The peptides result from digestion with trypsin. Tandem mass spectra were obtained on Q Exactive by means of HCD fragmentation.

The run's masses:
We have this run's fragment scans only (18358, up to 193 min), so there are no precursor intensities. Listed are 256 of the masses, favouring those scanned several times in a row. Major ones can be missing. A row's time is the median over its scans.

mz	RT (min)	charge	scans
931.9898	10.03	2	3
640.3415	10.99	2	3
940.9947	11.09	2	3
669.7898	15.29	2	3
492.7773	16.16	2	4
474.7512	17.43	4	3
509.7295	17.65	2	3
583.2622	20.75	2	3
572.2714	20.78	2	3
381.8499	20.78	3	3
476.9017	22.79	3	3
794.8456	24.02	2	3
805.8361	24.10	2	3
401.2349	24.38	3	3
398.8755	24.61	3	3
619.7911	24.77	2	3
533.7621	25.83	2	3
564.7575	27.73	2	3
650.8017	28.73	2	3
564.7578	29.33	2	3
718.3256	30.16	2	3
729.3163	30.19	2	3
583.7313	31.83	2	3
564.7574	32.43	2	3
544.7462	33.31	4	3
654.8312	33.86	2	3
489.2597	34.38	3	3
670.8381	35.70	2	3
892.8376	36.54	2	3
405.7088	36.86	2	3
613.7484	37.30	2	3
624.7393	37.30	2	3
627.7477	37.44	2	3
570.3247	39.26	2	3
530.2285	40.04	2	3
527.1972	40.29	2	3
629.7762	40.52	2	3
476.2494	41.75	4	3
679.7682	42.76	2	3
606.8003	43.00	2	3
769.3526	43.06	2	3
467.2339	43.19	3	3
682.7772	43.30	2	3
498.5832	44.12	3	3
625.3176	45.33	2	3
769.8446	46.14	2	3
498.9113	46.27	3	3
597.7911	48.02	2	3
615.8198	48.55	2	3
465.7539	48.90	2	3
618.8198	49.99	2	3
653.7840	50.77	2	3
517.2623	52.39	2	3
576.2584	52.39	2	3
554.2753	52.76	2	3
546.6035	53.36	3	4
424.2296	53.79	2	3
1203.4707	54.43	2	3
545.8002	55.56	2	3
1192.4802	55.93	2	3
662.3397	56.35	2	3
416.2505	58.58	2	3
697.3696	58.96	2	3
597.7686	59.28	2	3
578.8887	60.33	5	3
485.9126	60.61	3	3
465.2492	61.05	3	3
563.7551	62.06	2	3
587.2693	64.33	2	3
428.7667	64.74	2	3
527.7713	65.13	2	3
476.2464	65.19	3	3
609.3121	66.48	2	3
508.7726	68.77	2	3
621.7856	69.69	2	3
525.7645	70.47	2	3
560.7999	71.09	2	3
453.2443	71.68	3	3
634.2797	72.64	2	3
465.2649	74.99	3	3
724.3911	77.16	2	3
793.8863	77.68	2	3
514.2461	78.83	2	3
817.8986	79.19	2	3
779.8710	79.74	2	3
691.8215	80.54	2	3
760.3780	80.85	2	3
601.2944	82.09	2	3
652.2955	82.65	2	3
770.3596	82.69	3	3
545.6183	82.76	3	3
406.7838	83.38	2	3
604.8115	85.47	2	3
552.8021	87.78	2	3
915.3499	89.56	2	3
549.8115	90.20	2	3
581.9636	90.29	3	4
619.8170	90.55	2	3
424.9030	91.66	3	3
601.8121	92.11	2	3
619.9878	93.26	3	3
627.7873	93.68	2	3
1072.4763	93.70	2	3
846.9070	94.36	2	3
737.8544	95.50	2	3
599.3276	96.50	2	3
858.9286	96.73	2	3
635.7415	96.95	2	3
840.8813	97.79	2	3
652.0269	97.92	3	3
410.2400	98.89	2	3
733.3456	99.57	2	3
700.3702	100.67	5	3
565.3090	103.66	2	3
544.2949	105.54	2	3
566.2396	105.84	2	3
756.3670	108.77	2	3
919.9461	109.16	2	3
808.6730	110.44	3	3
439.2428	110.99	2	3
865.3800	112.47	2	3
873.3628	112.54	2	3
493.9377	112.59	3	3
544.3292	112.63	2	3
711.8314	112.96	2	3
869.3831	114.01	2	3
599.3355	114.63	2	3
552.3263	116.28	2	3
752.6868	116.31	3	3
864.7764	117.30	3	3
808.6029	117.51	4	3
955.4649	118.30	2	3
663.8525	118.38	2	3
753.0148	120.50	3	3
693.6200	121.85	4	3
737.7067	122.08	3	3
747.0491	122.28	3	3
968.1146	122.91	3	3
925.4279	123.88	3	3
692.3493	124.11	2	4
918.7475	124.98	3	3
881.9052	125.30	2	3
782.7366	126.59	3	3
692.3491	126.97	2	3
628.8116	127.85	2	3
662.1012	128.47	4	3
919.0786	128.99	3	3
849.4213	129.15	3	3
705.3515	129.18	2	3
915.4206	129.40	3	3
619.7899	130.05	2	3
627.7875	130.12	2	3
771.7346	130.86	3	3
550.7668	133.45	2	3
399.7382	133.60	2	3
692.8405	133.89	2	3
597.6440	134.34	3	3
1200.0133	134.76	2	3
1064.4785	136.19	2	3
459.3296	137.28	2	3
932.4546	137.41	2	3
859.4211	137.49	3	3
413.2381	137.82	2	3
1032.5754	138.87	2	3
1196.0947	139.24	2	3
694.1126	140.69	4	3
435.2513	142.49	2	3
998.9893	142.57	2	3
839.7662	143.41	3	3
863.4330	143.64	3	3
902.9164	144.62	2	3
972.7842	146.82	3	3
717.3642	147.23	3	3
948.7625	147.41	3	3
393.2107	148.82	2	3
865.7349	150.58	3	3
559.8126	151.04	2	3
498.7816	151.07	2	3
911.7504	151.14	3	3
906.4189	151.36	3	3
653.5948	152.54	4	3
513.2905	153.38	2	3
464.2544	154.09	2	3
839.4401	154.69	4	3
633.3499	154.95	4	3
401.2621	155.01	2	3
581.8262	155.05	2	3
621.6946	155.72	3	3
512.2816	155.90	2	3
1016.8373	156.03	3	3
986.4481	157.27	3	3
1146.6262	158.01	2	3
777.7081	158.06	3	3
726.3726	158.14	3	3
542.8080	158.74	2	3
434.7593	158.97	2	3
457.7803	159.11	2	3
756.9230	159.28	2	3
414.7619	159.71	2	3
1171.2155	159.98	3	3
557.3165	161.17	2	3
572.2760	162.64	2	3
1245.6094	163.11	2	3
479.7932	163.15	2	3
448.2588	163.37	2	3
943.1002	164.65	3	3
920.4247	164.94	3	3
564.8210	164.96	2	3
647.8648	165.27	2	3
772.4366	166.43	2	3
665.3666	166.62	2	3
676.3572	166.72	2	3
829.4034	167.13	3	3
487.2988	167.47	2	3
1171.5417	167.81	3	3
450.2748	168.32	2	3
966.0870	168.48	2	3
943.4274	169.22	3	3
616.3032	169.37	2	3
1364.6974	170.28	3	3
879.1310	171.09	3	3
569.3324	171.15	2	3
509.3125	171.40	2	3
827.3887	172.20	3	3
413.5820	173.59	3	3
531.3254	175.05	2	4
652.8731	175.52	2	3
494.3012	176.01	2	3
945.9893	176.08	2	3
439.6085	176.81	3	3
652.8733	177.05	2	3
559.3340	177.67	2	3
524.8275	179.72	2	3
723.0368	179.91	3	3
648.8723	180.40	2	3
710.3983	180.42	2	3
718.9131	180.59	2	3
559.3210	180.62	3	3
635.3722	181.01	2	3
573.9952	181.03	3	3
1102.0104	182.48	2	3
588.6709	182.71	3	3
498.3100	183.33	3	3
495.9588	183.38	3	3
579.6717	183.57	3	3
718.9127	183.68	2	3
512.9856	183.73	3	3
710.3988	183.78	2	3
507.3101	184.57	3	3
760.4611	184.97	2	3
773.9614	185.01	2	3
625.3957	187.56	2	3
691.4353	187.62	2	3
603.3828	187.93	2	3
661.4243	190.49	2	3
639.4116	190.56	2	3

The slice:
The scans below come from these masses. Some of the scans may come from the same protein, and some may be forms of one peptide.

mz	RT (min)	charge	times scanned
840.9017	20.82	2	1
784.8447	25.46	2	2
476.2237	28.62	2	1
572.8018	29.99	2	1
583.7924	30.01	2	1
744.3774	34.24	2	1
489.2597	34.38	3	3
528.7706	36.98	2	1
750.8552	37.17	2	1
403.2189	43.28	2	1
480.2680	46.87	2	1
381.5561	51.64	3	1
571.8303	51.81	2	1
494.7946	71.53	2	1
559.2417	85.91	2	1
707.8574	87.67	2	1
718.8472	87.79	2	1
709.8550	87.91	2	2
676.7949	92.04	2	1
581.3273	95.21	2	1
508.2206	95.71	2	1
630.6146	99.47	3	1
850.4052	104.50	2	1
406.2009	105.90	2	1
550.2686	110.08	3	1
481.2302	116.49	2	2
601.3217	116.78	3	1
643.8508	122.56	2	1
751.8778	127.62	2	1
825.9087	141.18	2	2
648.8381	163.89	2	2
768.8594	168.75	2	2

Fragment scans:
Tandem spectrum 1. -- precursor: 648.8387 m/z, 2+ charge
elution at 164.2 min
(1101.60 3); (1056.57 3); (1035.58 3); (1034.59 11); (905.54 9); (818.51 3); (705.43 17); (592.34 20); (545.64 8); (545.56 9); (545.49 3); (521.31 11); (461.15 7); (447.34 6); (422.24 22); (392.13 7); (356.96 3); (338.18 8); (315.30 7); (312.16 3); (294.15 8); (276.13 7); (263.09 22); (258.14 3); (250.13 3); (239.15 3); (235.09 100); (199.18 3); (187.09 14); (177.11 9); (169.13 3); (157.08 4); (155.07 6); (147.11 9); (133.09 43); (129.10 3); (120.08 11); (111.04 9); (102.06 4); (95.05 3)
Fragment annotation: y1+ 147.11, y3+ 422.24, y4+ 521.31, y5+ 592.34, y6+ 705.43, y7+ 818.51, y8+ 905.54, y9+ 1034.59, b2+ 263.09, b3+ 392.13, y1-H2O+ 129.10, y2-NH3+ 258.14, b4-H2O+ 461.15, a2+ 235.09, internal FQ 276.13, imm(E) 102.06, imm(F) 120.08
ID: C[+45.9877]IESLIAVFQK
Assignment confidence: 90%

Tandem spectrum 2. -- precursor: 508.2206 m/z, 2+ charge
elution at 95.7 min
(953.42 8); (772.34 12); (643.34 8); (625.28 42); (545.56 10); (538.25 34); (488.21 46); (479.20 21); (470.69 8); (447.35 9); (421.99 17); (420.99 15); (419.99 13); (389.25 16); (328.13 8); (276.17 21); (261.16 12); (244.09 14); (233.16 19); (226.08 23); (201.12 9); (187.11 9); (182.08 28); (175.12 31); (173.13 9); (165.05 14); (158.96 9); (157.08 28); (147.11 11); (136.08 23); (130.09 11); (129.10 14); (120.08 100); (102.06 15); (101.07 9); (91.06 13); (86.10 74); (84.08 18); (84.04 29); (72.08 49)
Fragment annotation: y1+ 175.12, y2+ 276.17, y3+ 389.25, y4+ 538.25, y5+ 625.28, y6+ 772.34, b2+ 244.09, b2-H2O+ 226.08, a1+ 102.06, imm(E-H2O) 84.04, imm(L/I) 86.10, imm(F) 120.08
ID: ENFSC[+45.9877]LTR
Assignment confidence: 90%

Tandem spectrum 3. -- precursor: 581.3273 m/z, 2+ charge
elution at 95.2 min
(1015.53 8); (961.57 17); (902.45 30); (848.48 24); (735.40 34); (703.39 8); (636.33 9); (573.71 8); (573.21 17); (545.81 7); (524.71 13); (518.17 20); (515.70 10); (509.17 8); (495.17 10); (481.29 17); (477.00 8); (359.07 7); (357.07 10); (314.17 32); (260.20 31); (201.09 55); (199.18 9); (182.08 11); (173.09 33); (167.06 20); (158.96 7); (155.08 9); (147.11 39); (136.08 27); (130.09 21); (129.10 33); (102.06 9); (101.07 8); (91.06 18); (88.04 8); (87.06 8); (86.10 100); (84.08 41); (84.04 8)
Fragment annotation: y1+ 147.11, y2+ 260.20, y5+ 636.33, y6+ 735.40, y7+ 848.48, y8+ 961.57, y8++ 481.29, y9++ 545.81, b2+ 201.09, b3+ 314.17, b8+ 902.45, b9+ 1015.53, y1-H2O+ 129.10, y1-NH3+ 130.09, a2+ 173.09, imm(E-H2O) 84.04, imm(K-NH3) 84.08, imm(L/I) 86.10, imm(Q) 101.07, imm(E) 102.06
ID: AELIVQPELK with a sodium ion in place of a proton (+21.982 Da) (unlocalised)
Assignment confidence: 90%

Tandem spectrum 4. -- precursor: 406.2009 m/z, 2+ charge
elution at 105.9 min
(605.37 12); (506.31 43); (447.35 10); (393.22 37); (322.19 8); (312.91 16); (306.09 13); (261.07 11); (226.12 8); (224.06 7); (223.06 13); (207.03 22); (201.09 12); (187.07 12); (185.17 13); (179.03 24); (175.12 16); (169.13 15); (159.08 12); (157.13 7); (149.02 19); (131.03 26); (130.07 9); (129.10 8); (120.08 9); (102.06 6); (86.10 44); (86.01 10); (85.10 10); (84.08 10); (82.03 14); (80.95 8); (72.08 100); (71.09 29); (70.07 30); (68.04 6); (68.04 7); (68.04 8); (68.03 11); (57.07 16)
Fragment annotation: y1+ 175.12, y2+ 322.19, y3+ 393.22, y4+ 506.31, y5+ 605.37, b2+ 207.03, b3+ 306.09, a2+ 179.03, imm(V) 72.08, imm(L/I) 86.10, imm(F) 120.08
ID: GC[+45.9877]VLAFR
Assignment confidence: 90%

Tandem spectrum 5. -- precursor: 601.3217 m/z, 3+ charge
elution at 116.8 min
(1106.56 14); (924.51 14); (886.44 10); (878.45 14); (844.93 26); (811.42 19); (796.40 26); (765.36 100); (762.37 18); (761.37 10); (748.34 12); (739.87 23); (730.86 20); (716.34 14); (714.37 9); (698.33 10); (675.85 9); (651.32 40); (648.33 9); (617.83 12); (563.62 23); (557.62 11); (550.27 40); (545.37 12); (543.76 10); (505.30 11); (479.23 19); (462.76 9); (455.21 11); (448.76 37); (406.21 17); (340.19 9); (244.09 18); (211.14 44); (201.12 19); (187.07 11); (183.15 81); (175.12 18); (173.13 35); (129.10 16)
Fragment annotation: y1+ 175.12, y3+ 479.23, y4+ 550.27, y5+ 651.32, y6+ 765.36, y7+ 878.45, y9+ 1106.56, y10++ 617.83, y12++ 739.87, y13++ 796.40, y14++ 844.93, y14+++ 563.62, b2+ 211.14, b7+ 811.42, b7++ 406.21, b8+ 924.51, b8++ 462.76, y6-NH3+ 748.34, y12-H2O++ 730.86, b6-NH3++ 340.19, a2+ 183.15, internal PIED 455.21, internal PIEDKD 698.33
ID: IPIEDKDLINTANW(+3.99)R
Assignment confidence: 90%

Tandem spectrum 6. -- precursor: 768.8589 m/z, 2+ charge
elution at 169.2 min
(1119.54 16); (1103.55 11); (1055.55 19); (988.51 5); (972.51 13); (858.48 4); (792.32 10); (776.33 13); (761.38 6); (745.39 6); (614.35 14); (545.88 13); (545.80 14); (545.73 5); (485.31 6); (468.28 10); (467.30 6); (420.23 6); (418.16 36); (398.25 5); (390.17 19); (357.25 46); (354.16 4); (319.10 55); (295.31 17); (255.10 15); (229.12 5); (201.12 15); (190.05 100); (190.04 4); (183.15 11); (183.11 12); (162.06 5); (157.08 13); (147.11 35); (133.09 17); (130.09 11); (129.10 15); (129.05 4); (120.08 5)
Fragment annotation: y1+ 147.11, y3+ 357.25, y4+ 485.31, y5+ 614.35, y6+ 745.39, y7+ 858.48, y8+ 972.51, y9+ 1119.54, b1+ 190.05, b2+ 319.10, b3+ 418.16, b6+ 792.32, y1-H2O+ 129.10, y1-NH3+ 130.09, y4-H2O+ 467.30, y4-NH3+ 468.28, y9-CH4SO+ 1055.55, b2-CH4SO+ 255.10, a1+ 162.06, a3+ 390.17, internal EV-CO 201.12, internal EV 229.12
ID: (+42.01)-M(+15.99)EVM(+15.99)NLMEQPIK
Assignment confidence: 85%
Lower-ranked matches: (+42.01)-M(+15.99)EVMNLM(+15.99)EQPIK (confidence 10%)
The site of the modification is ambiguous.

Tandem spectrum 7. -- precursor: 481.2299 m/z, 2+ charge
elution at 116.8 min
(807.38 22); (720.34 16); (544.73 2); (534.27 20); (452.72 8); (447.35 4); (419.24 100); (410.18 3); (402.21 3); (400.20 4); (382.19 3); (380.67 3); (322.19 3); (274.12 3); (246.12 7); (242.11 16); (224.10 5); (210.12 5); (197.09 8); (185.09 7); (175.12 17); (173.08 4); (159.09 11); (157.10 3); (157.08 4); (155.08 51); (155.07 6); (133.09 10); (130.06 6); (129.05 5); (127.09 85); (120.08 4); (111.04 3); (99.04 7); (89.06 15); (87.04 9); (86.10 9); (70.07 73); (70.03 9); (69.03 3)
Fragment annotation: y1+ 175.12, y2+ 322.19, y3+ 419.24, y4+ 534.27, y5+ 720.34, y6+ 807.38, y7++ 452.72, b2+ 155.08, b3+ 242.11, y3-NH3+ 402.21, b3-H2O+ 224.10, b4-H2O+ 410.18, a2+ 127.09, internal PS-CO 157.10, internal PS 185.09, internal SW-CO 246.12, internal SW 274.12, imm(P) 70.07, imm(F) 120.08, imm(W) 159.09
ID: GPSWDPFR
Assignment confidence: 99%

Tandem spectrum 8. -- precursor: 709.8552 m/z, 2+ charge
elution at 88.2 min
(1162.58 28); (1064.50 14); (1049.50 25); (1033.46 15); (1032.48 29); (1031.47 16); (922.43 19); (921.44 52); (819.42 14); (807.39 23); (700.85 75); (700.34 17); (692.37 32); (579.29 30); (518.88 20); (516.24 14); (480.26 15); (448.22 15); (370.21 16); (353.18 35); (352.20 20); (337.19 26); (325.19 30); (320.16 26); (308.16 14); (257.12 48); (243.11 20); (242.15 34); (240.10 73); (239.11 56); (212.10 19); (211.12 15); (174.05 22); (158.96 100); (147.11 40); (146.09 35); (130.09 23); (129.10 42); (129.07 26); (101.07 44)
Fragment annotation: y1+ 147.11, y2+ 337.19, y4+ 579.29, y5+ 692.37, y6+ 807.39, y7+ 921.44, y8+ 1049.50, y9+ 1162.58, b2+ 257.12, b3+ 370.21, y1-H2O+ 129.10, y1-NH3+ 130.09, y2-NH3+ 320.16, y3-NH3+ 448.22, y8-H2O+ 1031.47, y8-NH3+ 1032.48, y8-H2O++ 516.24, b2-H2O+ 239.11, b2-NH3+ 240.10, b3-H2O+ 352.20, b3-NH3+ 353.18, b4-H2O+ 480.26, b9-H2O+ 1064.50, a1+ 101.07, precursor-H2O++ 700.85, internal QI 242.15, internal QN 243.11
ID: QQIQNDLNQW(+3.99)K
Assignment confidence: 90%

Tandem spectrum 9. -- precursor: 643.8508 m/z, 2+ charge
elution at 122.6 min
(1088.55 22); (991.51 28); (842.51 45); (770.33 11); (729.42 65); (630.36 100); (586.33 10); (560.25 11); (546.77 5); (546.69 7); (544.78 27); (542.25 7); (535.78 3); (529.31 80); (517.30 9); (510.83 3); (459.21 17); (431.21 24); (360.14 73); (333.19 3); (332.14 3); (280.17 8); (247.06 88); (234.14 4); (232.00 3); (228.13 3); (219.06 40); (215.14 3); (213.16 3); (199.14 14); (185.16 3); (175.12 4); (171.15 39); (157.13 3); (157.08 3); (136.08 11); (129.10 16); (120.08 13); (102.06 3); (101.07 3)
Fragment annotation: y1+ 175.12, y3+ 333.19, y5+ 529.31, y6+ 630.36, y7+ 729.42, y8+ 842.51, y9+ 991.51, y10+ 1088.55, y10++ 544.78, b2+ 199.14, y10-H2O++ 535.78, a2+ 171.15, internal LV-CO 185.16, internal LV 213.16, internal PC[+45.9877]-CO 219.06, internal PC[+45.9877] 247.06, internal PC[+45.9877]L 360.14, internal VPC[+45.9877]L 459.21, internal PC[+45.9877]LVT 560.25
ID: VVPC[+45.9877]LVTPVTGR
Assignment confidence: 90%

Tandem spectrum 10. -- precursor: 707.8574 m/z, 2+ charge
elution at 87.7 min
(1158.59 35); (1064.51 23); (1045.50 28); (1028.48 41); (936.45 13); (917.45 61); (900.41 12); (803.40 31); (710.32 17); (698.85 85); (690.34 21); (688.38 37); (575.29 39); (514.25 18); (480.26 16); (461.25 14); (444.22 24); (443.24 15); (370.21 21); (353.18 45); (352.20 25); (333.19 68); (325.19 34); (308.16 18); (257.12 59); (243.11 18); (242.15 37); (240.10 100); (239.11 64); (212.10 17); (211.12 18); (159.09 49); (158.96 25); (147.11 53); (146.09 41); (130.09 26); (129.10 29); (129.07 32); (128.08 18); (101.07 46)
Compared with scan 8, this peptide measures about 4.00 Da lighter. Shared peaks include scan 8's b2+, b3+ and y1+. Shifted by that mass: that scan's y2+ to 333.19, y4+ to 575.29, y5+ to 688.38, y6+ to 803.40, y7+ to 917.45.
Fragment annotation: y1+ 147.11, y2+ 333.19, y3+ 461.25, y4+ 575.29, y5+ 688.38, y6+ 803.40, y7+ 917.45, y8+ 1045.50, y9+ 1158.59, b2+ 257.12, b3+ 370.21, y1-H2O+ 129.10, y1-NH3+ 130.09, y3-H2O+ 443.24, y3-NH3+ 444.22, y7-NH3+ 900.41, y8-NH3+ 1028.48, y8-H2O++ 514.25, b2-H2O+ 239.11, b2-NH3+ 240.10, b3-H2O+ 352.20, b3-NH3+ 353.18, b4-H2O+ 480.26, b8-H2O+ 936.45, b9-H2O+ 1064.51, a1+ 101.07, precursor-H2O++ 698.85, internal QI 242.15, internal QN 243.11, imm(W) 159.09
ID: QQIQNDLNQWK
Assignment confidence: 99%

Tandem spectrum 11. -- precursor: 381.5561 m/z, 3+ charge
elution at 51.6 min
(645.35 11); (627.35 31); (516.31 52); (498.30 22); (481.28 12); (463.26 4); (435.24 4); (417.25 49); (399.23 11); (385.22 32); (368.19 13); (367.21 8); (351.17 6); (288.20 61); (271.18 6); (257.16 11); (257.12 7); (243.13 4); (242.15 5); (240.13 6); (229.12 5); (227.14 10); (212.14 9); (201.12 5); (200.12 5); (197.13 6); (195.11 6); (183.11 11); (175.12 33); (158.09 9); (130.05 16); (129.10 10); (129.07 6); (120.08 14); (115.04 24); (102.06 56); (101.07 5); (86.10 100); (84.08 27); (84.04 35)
Fragment annotation: y1+ 175.12, y2+ 288.20, y3+ 417.25, y4+ 516.31, y5+ 645.35, b2+ 257.16, b3+ 385.22, b4+ 498.30, b5+ 627.35, y1-NH3+ 158.09, y2-NH3+ 271.18, y3-H2O+ 399.23, y3-H2O++ 200.12, y7-NH3++ 435.24, b2-NH3+ 240.13, b2-H2O++ 120.08, b3-H2O+ 367.21, b3-NH3+ 368.19, b4-NH3+ 481.28, internal EV-CO 201.12, internal EV 229.12, internal QL 242.15, internal LE 243.13, internal QQ 257.12, imm(E-H2O) 84.04, imm(K-NH3) 84.08, imm(L/I) 86.10, imm(Q) 101.07, imm(E) 102.06
ID: KQQLEVELR
Assignment confidence: 99%

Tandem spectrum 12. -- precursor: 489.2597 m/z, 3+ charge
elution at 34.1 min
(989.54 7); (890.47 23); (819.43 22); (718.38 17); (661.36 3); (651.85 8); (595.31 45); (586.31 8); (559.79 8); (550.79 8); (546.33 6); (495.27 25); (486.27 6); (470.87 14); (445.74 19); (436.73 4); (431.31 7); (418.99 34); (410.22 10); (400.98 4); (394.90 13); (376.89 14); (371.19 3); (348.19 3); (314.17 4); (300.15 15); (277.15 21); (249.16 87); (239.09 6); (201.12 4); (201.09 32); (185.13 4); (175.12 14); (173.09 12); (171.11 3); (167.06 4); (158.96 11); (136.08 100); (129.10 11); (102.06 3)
Fragment annotation: y1+ 175.12, y3+ 431.31, y4+ 546.33, y5+ 661.36, y6+ 718.38, y7+ 819.43, y7++ 410.22, y8+ 890.47, y8++ 445.74, y9+ 989.54, y9++ 495.27, y10++ 559.79, y11++ 595.31, y12++ 651.85, b2+ 277.15, b3+ 348.19, y8-H2O++ 436.73, y9-H2O++ 486.27, y10-H2O++ 550.79, y11-H2O++ 586.31, a2+ 249.16, internal VA 171.11, internal AT 173.09, internal LA 185.13, internal AE 201.09, internal AEV 300.15, internal LAE 314.17, internal AEVA 371.19, imm(E) 102.06, imm(Y) 136.08
ID: YLAEVATGDDKKR
Assignment confidence: 99%

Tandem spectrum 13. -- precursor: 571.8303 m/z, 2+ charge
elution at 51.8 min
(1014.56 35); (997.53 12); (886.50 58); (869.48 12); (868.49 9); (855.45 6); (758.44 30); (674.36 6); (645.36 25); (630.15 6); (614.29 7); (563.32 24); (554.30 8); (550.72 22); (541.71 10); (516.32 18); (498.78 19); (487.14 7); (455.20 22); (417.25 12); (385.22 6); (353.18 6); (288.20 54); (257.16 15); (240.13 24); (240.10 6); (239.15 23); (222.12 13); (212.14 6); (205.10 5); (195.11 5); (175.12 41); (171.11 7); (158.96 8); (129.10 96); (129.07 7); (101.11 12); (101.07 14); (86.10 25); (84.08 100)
The same neutral mass as scan 11, at another charge and at about the same time. Shared peaks include scan 11's b2+, b3+, y1+, y2+, y3+, y4+ and y5+.
Fragment annotation: y1+ 175.12, y2+ 288.20, y3+ 417.25, y4+ 516.32, y5+ 645.36, y6+ 758.44, y7+ 886.50, y8+ 1014.56, b2+ 257.16, b3+ 385.22, b7+ 855.45, y7-H2O+ 868.49, y7-NH3+ 869.48, y8-NH3+ 997.53, y8-H2O++ 498.78, b2-H2O+ 239.15, b2-NH3+ 240.13, a1+ 101.11, precursor-NH3++ 563.32, imm(K-NH3) 84.08, imm(L/I) 86.10, imm(Q) 101.07
ID: KQQLEVELR
Assignment confidence: 99%

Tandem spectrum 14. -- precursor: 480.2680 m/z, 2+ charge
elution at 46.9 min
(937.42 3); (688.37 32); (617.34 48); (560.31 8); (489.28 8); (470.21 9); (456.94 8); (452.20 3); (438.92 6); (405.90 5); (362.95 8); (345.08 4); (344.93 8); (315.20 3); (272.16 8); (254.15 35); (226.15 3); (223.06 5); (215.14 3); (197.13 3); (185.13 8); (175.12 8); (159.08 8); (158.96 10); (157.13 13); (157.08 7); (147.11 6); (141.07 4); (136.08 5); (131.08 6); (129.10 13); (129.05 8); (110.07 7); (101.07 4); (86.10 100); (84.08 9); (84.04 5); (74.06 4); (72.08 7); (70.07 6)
Fragment annotation: y1+ 175.12, y4+ 489.28, y5+ 560.31, y6+ 617.34, y7+ 688.37, b2+ 159.08, b3+ 272.16, b2-H2O+ 141.07, b3-H2O+ 254.15, a2+ 131.08, internal LA-CO 157.13, internal LA 185.13, internal TL-H2O 197.13, internal TL 215.14, imm(T) 74.06, imm(L/I) 86.10
ID: GTLAGANSLR
Assignment confidence: 99%

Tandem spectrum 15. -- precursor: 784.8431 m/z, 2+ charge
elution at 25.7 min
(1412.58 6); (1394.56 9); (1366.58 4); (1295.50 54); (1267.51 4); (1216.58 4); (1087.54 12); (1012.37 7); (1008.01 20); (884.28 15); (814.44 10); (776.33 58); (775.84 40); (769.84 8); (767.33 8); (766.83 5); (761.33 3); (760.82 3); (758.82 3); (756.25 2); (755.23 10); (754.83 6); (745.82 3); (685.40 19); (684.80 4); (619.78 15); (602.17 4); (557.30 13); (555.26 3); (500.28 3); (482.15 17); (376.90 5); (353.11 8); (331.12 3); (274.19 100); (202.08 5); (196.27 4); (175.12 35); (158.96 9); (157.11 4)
Fragment annotation: y1+ 175.12, y2+ 274.19, y4+ 500.28, y5+ 557.30, y6+ 685.40, y7+ 814.44, y10+ 1087.54, y11+ 1216.58, b2+ 202.08, b3+ 353.11, b4+ 482.15, b8+ 884.28, b12+ 1295.50, b13+ 1394.56, y1-H2O+ 157.11, a13+ 1366.58, precursor-H2O++ 775.84, precursor-NH3++ 776.33
ID: SNEEGSEEKGPEVR + a sodium ion in place of a proton (+21.982 Da) (site open)
Assignment confidence: 90%

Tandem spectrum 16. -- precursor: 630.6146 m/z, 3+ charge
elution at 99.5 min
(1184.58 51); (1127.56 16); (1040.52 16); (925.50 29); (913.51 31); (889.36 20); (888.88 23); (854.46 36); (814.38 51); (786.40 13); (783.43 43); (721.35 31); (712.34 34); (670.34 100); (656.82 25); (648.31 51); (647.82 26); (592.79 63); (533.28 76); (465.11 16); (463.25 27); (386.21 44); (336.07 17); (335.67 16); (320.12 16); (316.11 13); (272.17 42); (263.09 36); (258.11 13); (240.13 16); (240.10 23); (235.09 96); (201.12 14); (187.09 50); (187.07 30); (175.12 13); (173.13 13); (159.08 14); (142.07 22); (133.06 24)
Fragment annotation: y1+ 175.12, y2+ 272.17, y3+ 386.21, y4+ 533.28, y5+ 670.34, y5++ 335.67, y6+ 783.43, y7+ 854.46, y8+ 925.50, y8++ 463.25, y9+ 1040.52, y10+ 1127.56, y11+ 1184.58, y11++ 592.79, y12++ 656.82, y13++ 721.35, y15++ 814.38, y16++ 888.88, b2+ 263.09, y12-H2O++ 647.82, y12-NH3++ 648.31, y13-H2O++ 712.34, a2+ 235.09, internal GE-CO 159.08, internal GE 187.07, internal EQ-H2O 240.10, internal EQ 258.11, internal GEE 316.11, internal C[+45.9877]GE 336.07, internal C[+45.9877]GEE 465.11
ID: LC[+45.9877]GEEQGSDAALHFNPR
Assignment confidence: 90%

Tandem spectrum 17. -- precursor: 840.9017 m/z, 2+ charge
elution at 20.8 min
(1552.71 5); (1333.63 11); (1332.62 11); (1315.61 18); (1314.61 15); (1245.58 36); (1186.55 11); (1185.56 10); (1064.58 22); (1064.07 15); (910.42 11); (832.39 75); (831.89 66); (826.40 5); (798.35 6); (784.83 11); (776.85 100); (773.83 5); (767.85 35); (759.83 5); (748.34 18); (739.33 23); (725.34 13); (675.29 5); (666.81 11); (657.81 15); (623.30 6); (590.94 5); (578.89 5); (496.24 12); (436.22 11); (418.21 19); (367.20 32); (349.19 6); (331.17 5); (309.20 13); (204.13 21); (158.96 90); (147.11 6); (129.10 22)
Fragment annotation: y1+ 147.11, y2+ 204.13, y3+ 367.20, y4+ 496.24, y7+ 910.42, y10+ 1245.58, y10++ 623.30, y11+ 1332.62, y11++ 666.81, y12++ 748.34, y13+ 1552.71, y13++ 776.85, b3+ 349.19, b4+ 436.22, b10+ 1185.56, b11+ 1314.61, b11++ 657.81, b12++ 739.33, b13++ 767.85, y1-H2O+ 129.10, y11-NH3+ 1315.61, b3-H2O+ 331.17, b4-H2O+ 418.21, precursor-H2O++ 831.89, precursor-NH3++ 832.39, b10+ iso1 1186.55, y11+ iso1 1333.63
ID: KGYSPTHREEEYGK
Assignment confidence: 99%

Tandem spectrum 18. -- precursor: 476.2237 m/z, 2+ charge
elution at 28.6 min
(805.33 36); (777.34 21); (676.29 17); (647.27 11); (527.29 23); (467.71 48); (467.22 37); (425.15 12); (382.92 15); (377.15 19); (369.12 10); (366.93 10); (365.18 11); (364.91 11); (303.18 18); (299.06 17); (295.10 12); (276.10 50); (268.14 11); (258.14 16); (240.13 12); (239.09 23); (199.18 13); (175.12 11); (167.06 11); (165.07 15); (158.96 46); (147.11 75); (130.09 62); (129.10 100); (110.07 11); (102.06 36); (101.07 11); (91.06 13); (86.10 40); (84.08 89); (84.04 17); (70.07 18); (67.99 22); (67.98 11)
Fragment annotation: y1+ 147.11, y3+ 425.15, b4+ 527.29, b5+ 676.29, b6+ 805.33, y1-H2O+ 129.10, y1-NH3+ 130.09, y2-H2O+ 258.14, b2-NH3+ 268.14, a1+ 101.07, a6+ 777.34, precursor-H2O++ 467.22, precursor-NH3++ 467.71, imm(E-H2O) 84.04, imm(K-NH3) 84.08, imm(L/I) 86.10, imm(E) 102.06
ID: QRLEC[+45.9877]EK
Assignment confidence: 90%

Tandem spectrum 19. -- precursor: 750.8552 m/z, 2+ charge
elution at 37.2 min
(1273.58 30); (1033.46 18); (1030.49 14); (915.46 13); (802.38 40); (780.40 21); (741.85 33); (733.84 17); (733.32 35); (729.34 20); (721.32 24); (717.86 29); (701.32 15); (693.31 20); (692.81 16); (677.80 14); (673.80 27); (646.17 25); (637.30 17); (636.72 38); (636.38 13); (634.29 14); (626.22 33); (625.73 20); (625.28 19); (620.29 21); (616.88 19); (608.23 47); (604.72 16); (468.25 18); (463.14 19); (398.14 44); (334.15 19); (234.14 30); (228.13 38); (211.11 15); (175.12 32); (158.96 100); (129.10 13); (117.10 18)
Fragment annotation: y2+ 234.14, y4+ 468.25, y7+ 780.40, y9+ 1030.49, y11+ 1273.58, y11++ 637.30, y12++ 701.32, b2+ 228.13, b5+ 608.23, b6+ 721.32, b9+ 1033.46, b11++ 634.29, b12++ 677.80, y1-H2O+ 129.10, y12-NH3++ 692.81, b2-NH3+ 211.11, b11-H2O++ 625.28, a6+ 693.31, precursor-H2O++ 741.85
ID: VQDQDLPNTPHSK, carrying a sodium ion in place of a proton (+21.982 Da) at an undetermined site
Assignment confidence: 90%

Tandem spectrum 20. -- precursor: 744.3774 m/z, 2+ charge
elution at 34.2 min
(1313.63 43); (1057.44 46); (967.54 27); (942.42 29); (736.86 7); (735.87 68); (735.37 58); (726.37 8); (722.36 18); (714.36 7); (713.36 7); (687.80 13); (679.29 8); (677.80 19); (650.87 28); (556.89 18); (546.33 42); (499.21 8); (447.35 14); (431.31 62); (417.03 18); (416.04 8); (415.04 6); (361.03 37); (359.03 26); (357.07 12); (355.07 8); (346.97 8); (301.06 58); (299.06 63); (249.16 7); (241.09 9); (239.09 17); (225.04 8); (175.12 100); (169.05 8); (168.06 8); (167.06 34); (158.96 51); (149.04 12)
Fragment annotation: -
ID: unidentified

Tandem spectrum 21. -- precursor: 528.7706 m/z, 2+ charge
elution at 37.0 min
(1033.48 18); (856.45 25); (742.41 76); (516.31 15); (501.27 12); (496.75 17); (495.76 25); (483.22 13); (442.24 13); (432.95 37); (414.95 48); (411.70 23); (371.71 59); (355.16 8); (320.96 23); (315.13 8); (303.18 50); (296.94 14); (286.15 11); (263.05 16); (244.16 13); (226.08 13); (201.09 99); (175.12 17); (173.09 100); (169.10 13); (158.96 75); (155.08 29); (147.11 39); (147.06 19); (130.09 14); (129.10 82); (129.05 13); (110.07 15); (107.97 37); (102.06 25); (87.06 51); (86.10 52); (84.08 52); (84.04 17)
Fragment annotation: y1+ 147.11, y4+ 516.31, y6+ 742.41, y6++ 371.71, y7+ 856.45, b2+ 201.09, b3+ 315.13, y1-H2O+ 129.10, y1-NH3+ 130.09, a2+ 173.09, internal PEQ 355.16, internal PEQQ 483.22, imm(E-H2O) 84.04, imm(K-NH3) 84.08, imm(L/I) 86.10, imm(N) 87.06, imm(E) 102.06
ID: AENPEQQLK
Assignment confidence: 98%

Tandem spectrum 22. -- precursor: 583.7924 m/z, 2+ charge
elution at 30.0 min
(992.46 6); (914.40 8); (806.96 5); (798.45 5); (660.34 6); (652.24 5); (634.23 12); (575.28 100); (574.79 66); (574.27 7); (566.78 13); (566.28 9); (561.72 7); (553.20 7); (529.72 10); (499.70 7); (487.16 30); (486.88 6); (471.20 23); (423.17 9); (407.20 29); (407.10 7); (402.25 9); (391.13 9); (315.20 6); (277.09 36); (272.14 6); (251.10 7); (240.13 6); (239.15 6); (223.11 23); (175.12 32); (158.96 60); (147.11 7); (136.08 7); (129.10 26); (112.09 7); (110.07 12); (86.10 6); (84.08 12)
Fragment annotation: y1+ 175.12, y3+ 402.25, y5+ 660.34, b8+ 992.46, y2-NH3+ 272.14, b2-H2O+ 239.15, b2-NH3+ 240.13, precursor-H2O++ 574.79, precursor-NH3++ 575.28, imm(K-NH3) 84.08, imm(L/I) 86.10, imm(R-NH3) 112.09
ID: QKVEEELNR plus a sodium ion in place of a proton (+21.982 Da), site not determined
Assignment confidence: 40%

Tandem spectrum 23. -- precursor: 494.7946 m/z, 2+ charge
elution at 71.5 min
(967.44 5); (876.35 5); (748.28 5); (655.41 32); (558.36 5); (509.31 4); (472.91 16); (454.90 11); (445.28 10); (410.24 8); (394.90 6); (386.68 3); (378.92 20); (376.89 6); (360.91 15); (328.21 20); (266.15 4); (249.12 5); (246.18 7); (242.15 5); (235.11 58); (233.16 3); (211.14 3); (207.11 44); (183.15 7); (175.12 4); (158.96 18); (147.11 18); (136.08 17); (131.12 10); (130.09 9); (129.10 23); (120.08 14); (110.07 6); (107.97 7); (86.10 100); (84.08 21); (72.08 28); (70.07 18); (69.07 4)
Fragment annotation: y1+ 147.11, y2+ 246.18, y4+ 445.28, y5+ 558.36, y6+ 655.41, y6++ 328.21, b2+ 235.11, y1-H2O+ 129.10, y1-NH3+ 130.09, a2+ 207.11, internal PI-CO 183.15, internal PI 211.14, internal PIAQ 410.24, internal PIAQV 509.31, imm(P) 70.07, imm(V) 72.08, imm(K-NH3) 84.08, imm(L/I) 86.10, imm(Y) 136.08
ID: AYVPIAQVK
Assignment confidence: 99%

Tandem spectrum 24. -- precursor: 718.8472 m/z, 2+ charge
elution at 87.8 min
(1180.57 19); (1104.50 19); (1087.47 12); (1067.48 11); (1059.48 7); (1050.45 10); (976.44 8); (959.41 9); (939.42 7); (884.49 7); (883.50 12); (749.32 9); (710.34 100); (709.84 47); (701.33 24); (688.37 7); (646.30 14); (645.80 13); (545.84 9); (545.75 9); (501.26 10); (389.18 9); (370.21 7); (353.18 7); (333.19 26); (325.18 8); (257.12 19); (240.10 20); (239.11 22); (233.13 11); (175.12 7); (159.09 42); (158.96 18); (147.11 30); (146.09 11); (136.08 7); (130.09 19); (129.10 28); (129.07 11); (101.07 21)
Against scan 10, this peptide measures about 21.98 Da heavier. The peaks in common include scan 10's b2+, b3+, y1+, y2+ and y5+. Moved by the same mass: scan 10's y7+ to 939.42, y8+ to 1067.48, y9+ to 1180.57.
Fragment annotation: y1+ 147.11, y2+ 333.19, y5+ 688.37, y7+ 939.42, y8+ 1067.48, y9+ 1180.57, b2+ 257.12, b3+ 370.21, b6+ 749.32, b8+ 976.44, b9+ 1104.50, y1-H2O+ 129.10, y1-NH3+ 130.09, y8-NH3+ 1050.45, y10-NH3++ 646.30, b2-H2O+ 239.11, b2-NH3+ 240.10, b3-NH3+ 353.18, b8-NH3+ 959.41, b9-NH3+ 1087.47, a1+ 101.07, precursor-H2O++ 709.84, precursor-NH3++ 710.34, imm(W) 159.09
ID: QQIQNDLNQWK, carrying a sodium ion in place of a proton (+21.982 Da) at an undetermined site
Assignment confidence: 90%

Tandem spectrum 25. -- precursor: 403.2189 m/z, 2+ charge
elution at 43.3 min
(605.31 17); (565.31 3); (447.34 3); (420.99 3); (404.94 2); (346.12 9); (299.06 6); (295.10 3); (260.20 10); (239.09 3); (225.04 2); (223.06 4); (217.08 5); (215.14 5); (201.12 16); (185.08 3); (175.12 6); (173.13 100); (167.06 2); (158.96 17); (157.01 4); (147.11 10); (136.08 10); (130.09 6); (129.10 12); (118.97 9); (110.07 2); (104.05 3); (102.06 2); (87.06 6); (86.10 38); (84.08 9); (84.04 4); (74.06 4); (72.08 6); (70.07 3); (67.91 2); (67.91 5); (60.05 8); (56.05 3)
Fragment annotation: y1+ 147.11, y2+ 260.20, y5+ 605.31, b2+ 201.12, y1-H2O+ 129.10, y1-NH3+ 130.09, a1+ 60.05, a2+ 173.13, internal SE 217.08, internal SEE 346.12, imm(E-H2O) 84.04, imm(K-NH3) 84.08, imm(L/I) 86.10, imm(E) 102.06
ID: SLSEEIK
Assignment confidence: 80%

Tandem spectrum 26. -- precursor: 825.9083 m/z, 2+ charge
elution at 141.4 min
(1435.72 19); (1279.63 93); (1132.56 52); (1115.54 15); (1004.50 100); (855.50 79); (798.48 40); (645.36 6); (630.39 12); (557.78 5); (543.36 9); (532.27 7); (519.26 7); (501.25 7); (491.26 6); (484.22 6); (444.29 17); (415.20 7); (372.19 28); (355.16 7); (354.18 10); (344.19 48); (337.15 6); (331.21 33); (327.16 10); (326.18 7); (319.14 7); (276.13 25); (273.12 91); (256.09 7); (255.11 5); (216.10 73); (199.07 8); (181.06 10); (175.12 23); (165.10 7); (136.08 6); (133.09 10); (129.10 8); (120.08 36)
Fragment annotation: y1+ 175.12, y3+ 331.21, y4+ 444.29, y5+ 543.36, y6+ 630.39, y8+ 798.48, y9+ 855.50, y10+ 1004.50, y11+ 1132.56, y12+ 1279.63, y14+ 1435.72, b2+ 216.10, b3+ 273.12, b4+ 372.19, b5+ 519.26, y11-NH3+ 1115.54, y11-H2O++ 557.78, b2-NH3+ 199.07, b3-H2O+ 255.11, b3-NH3+ 256.09, b4-H2O+ 354.18, b4-NH3+ 355.16, b5-H2O+ 501.25, a4+ 344.19, a5+ 491.26, internal FQ 276.13, imm(F) 120.08
ID: SQGVFQC[+45.9877]GPASVIGVR
Assignment confidence: 90%

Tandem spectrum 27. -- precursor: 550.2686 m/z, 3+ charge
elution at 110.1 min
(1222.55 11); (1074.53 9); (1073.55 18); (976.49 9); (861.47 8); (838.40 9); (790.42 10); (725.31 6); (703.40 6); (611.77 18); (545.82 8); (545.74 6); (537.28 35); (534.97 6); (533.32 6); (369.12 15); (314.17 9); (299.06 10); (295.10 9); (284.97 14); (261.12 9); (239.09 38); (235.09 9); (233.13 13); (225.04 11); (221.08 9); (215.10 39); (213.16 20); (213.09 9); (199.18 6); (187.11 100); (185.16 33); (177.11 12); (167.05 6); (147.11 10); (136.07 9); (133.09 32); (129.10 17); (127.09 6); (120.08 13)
Fragment annotation: y1+ 147.11, y6+ 703.40, y7+ 790.42, y8+ 861.47, y9+ 976.49, y10+ 1073.55, y10++ 537.28, y11+ 1222.55, y11++ 611.77, b2+ 215.10, b3+ 314.17, y1-H2O+ 129.10, a2+ 187.11, internal VI-CO 185.16, internal PD 213.09, internal VI 213.16
ID: DVVIC[+45.9877]PDASLEDAKK
Assignment confidence: 90%

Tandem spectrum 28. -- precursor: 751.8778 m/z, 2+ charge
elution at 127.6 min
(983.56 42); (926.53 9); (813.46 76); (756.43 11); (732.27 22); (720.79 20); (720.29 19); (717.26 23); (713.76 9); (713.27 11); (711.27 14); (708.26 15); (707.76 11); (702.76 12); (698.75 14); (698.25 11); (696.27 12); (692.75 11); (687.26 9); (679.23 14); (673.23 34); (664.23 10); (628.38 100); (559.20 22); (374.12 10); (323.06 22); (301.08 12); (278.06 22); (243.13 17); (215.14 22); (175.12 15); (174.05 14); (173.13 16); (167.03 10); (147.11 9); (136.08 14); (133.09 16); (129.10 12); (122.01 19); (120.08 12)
Fragment annotation: y1+ 175.12, y6+ 628.38, y7+ 756.43, y8+ 813.46, y9+ 926.53, y10+ 983.56, b2+ 243.13, b3-H2O+ 374.12, b5-H2O+ 559.20, a2+ 215.14, internal C[+45.9877]Q 278.06
ID: ELC[+45.9877]QGLGQPGSVLR
Assignment confidence: 90%

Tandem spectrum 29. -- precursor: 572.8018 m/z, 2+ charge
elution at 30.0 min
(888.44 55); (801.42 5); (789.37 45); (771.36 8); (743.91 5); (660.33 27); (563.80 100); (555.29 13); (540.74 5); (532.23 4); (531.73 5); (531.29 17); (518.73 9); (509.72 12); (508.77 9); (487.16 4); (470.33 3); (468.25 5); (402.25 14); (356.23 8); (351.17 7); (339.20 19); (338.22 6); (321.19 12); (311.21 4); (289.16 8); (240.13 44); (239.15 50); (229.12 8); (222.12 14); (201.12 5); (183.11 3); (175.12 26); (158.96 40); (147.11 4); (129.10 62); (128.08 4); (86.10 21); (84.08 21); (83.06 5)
Fragment annotation: y1+ 175.12, y2+ 289.16, y3+ 402.25, y4+ 531.29, y5+ 660.33, y6+ 789.37, y7+ 888.44, y8++ 508.77, b3+ 356.23, y6-H2O+ 771.36, b2-H2O+ 239.15, b2-NH3+ 240.13, b3-H2O+ 338.22, b3-NH3+ 339.20, b4-NH3+ 468.25, precursor-H2O++ 563.80, internal VE-CO 201.12, internal VE 229.12, imm(K-NH3) 84.08, imm(L/I) 86.10
ID: QKVEEELNR
Assignment confidence: 99%

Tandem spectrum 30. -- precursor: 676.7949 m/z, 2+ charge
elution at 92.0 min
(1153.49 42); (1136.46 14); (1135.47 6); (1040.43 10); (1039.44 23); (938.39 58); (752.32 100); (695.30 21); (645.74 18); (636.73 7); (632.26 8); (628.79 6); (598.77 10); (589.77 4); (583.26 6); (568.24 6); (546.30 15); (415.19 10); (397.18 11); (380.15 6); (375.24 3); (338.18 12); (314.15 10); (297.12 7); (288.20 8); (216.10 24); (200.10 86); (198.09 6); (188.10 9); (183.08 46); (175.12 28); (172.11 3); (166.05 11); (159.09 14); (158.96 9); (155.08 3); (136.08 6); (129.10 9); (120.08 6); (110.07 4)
Fragment annotation: y1+ 175.12, y2+ 288.20, y3+ 375.24, y5+ 546.30, y6+ 695.30, y7+ 752.32, y8+ 938.39, y9+ 1039.44, y10+ 1153.49, b2+ 200.10, b3+ 314.15, b4+ 415.19, y10-H2O+ 1135.47, y10-NH3+ 1136.46, y10-H2O++ 568.24, b2-NH3+ 183.08, b3-NH3+ 297.12, b4-H2O+ 397.18, b5-H2O+ 583.26, a2+ 172.11, internal NT-CO 188.10, internal NT-H2O 198.09, internal NT 216.10, imm(W) 159.09
ID: AQNTWGC[+45.9877]GNSLR
Assignment confidence: 90%

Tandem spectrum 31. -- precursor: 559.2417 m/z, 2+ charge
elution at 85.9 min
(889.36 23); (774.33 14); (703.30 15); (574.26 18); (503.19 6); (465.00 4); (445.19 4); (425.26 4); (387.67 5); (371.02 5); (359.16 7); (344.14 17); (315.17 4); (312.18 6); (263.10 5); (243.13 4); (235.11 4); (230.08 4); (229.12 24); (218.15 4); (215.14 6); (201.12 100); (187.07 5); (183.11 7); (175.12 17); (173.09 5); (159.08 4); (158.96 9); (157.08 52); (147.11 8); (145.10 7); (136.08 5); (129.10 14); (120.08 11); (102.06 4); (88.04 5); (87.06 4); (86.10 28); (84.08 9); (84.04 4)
Fragment annotation: y1+ 175.12, y2+ 312.18, y3+ 425.26, y4+ 574.26, y5+ 703.30, y6+ 774.33, y6++ 387.67, y7+ 889.36, y7++ 445.19, b2+ 229.12, b3+ 344.14, a1+ 88.04, a2+ 201.12, internal DA-CO 159.08, internal DA 187.07, imm(E-H2O) 84.04, imm(L/I) 86.10, imm(E) 102.06
ID: DLDAEC[+45.9877]LHR
Assignment confidence: 90%

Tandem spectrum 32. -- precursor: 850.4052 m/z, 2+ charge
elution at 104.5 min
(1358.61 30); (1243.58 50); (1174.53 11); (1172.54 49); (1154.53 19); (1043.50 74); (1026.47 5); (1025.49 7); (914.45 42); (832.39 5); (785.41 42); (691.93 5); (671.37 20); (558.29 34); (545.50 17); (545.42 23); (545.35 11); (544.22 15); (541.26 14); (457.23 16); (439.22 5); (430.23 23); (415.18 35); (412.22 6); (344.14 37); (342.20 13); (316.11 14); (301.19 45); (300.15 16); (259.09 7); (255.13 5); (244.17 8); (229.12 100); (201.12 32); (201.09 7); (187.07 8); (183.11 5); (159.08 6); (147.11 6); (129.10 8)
Fragment annotation: y1+ 147.11, y2+ 244.17, y3+ 301.19, y4+ 430.23, y5+ 558.29, y6+ 671.37, y7+ 785.41, y8+ 914.45, y9+ 1043.50, y10+ 1172.54, y11+ 1243.58, y12+ 1358.61, b2+ 229.12, b3+ 342.20, b4+ 457.23, y1-H2O+ 129.10, y4-H2O+ 412.22, y5-NH3+ 541.26, y9-H2O+ 1025.49, y9-NH3+ 1026.47, y10-H2O+ 1154.53, b4-H2O+ 439.22, a2+ 201.12, internal DA-CO 159.08, internal DA 187.07, internal AE 201.09, internal EE 259.09, internal LDA 300.15, internal DAE 316.11, internal DLD 344.14, internal DLDA 415.18
ID: IDLDAEEENIQEGPK
Assignment confidence: 99%

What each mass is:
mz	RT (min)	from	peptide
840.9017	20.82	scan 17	KGYSPTHREEEYGK
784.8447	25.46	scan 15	SNEEGSEEKGPEVR, carrying a sodium ion in place of a proton (+21.982 Da) at an undetermined site
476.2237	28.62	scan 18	QRLEC[+45.9877]EK
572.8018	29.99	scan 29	QKVEEELNR
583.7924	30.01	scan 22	QKVEEELNR and a sodium ion in place of a proton (+21.982 Da), position not fixed by the fragments (only a guess)
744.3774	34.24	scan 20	unlabelled
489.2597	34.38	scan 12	YLAEVATGDDKKR
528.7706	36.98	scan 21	AENPEQQLK
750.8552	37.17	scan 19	VQDQDLPNTPHSK plus a sodium ion in place of a proton (+21.982 Da), site not determined
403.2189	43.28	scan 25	SLSEEIK (uncertain)
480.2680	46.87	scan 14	GTLAGANSLR
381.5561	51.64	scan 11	KQQLEVELR
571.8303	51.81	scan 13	KQQLEVELR
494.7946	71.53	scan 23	AYVPIAQVK
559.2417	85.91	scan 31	DLDAEC[+45.9877]LHR
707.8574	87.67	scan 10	QQIQNDLNQWK
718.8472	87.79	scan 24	QQIQNDLNQWK, carrying a sodium ion in place of a proton (+21.982 Da) at an undetermined site
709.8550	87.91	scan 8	QQIQNDLNQW(+3.99)K
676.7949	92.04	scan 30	AQNTWGC[+45.9877]GNSLR
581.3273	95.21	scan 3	AELIVQPELK with a sodium ion in place of a proton (+21.982 Da); the site is not settled
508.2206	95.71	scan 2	ENFSC[+45.9877]LTR
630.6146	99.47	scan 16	LC[+45.9877]GEEQGSDAALHFNPR
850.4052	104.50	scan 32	IDLDAEEENIQEGPK
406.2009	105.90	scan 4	GC[+45.9877]VLAFR
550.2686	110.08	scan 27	DVVIC[+45.9877]PDASLEDAKK
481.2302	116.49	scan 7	GPSWDPFR
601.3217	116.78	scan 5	IPIEDKDLINTANW(+3.99)R
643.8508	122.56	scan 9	VVPC[+45.9877]LVTPVTGR
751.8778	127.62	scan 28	ELC[+45.9877]QGLGQPGSVLR
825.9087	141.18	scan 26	SQGVFQC[+45.9877]GPASVIGVR
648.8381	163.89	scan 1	C[+45.9877]IESLIAVFQK
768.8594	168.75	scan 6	(+42.01)-M(+15.99)EVM(+15.99)NLMEQPIK (site uncertain)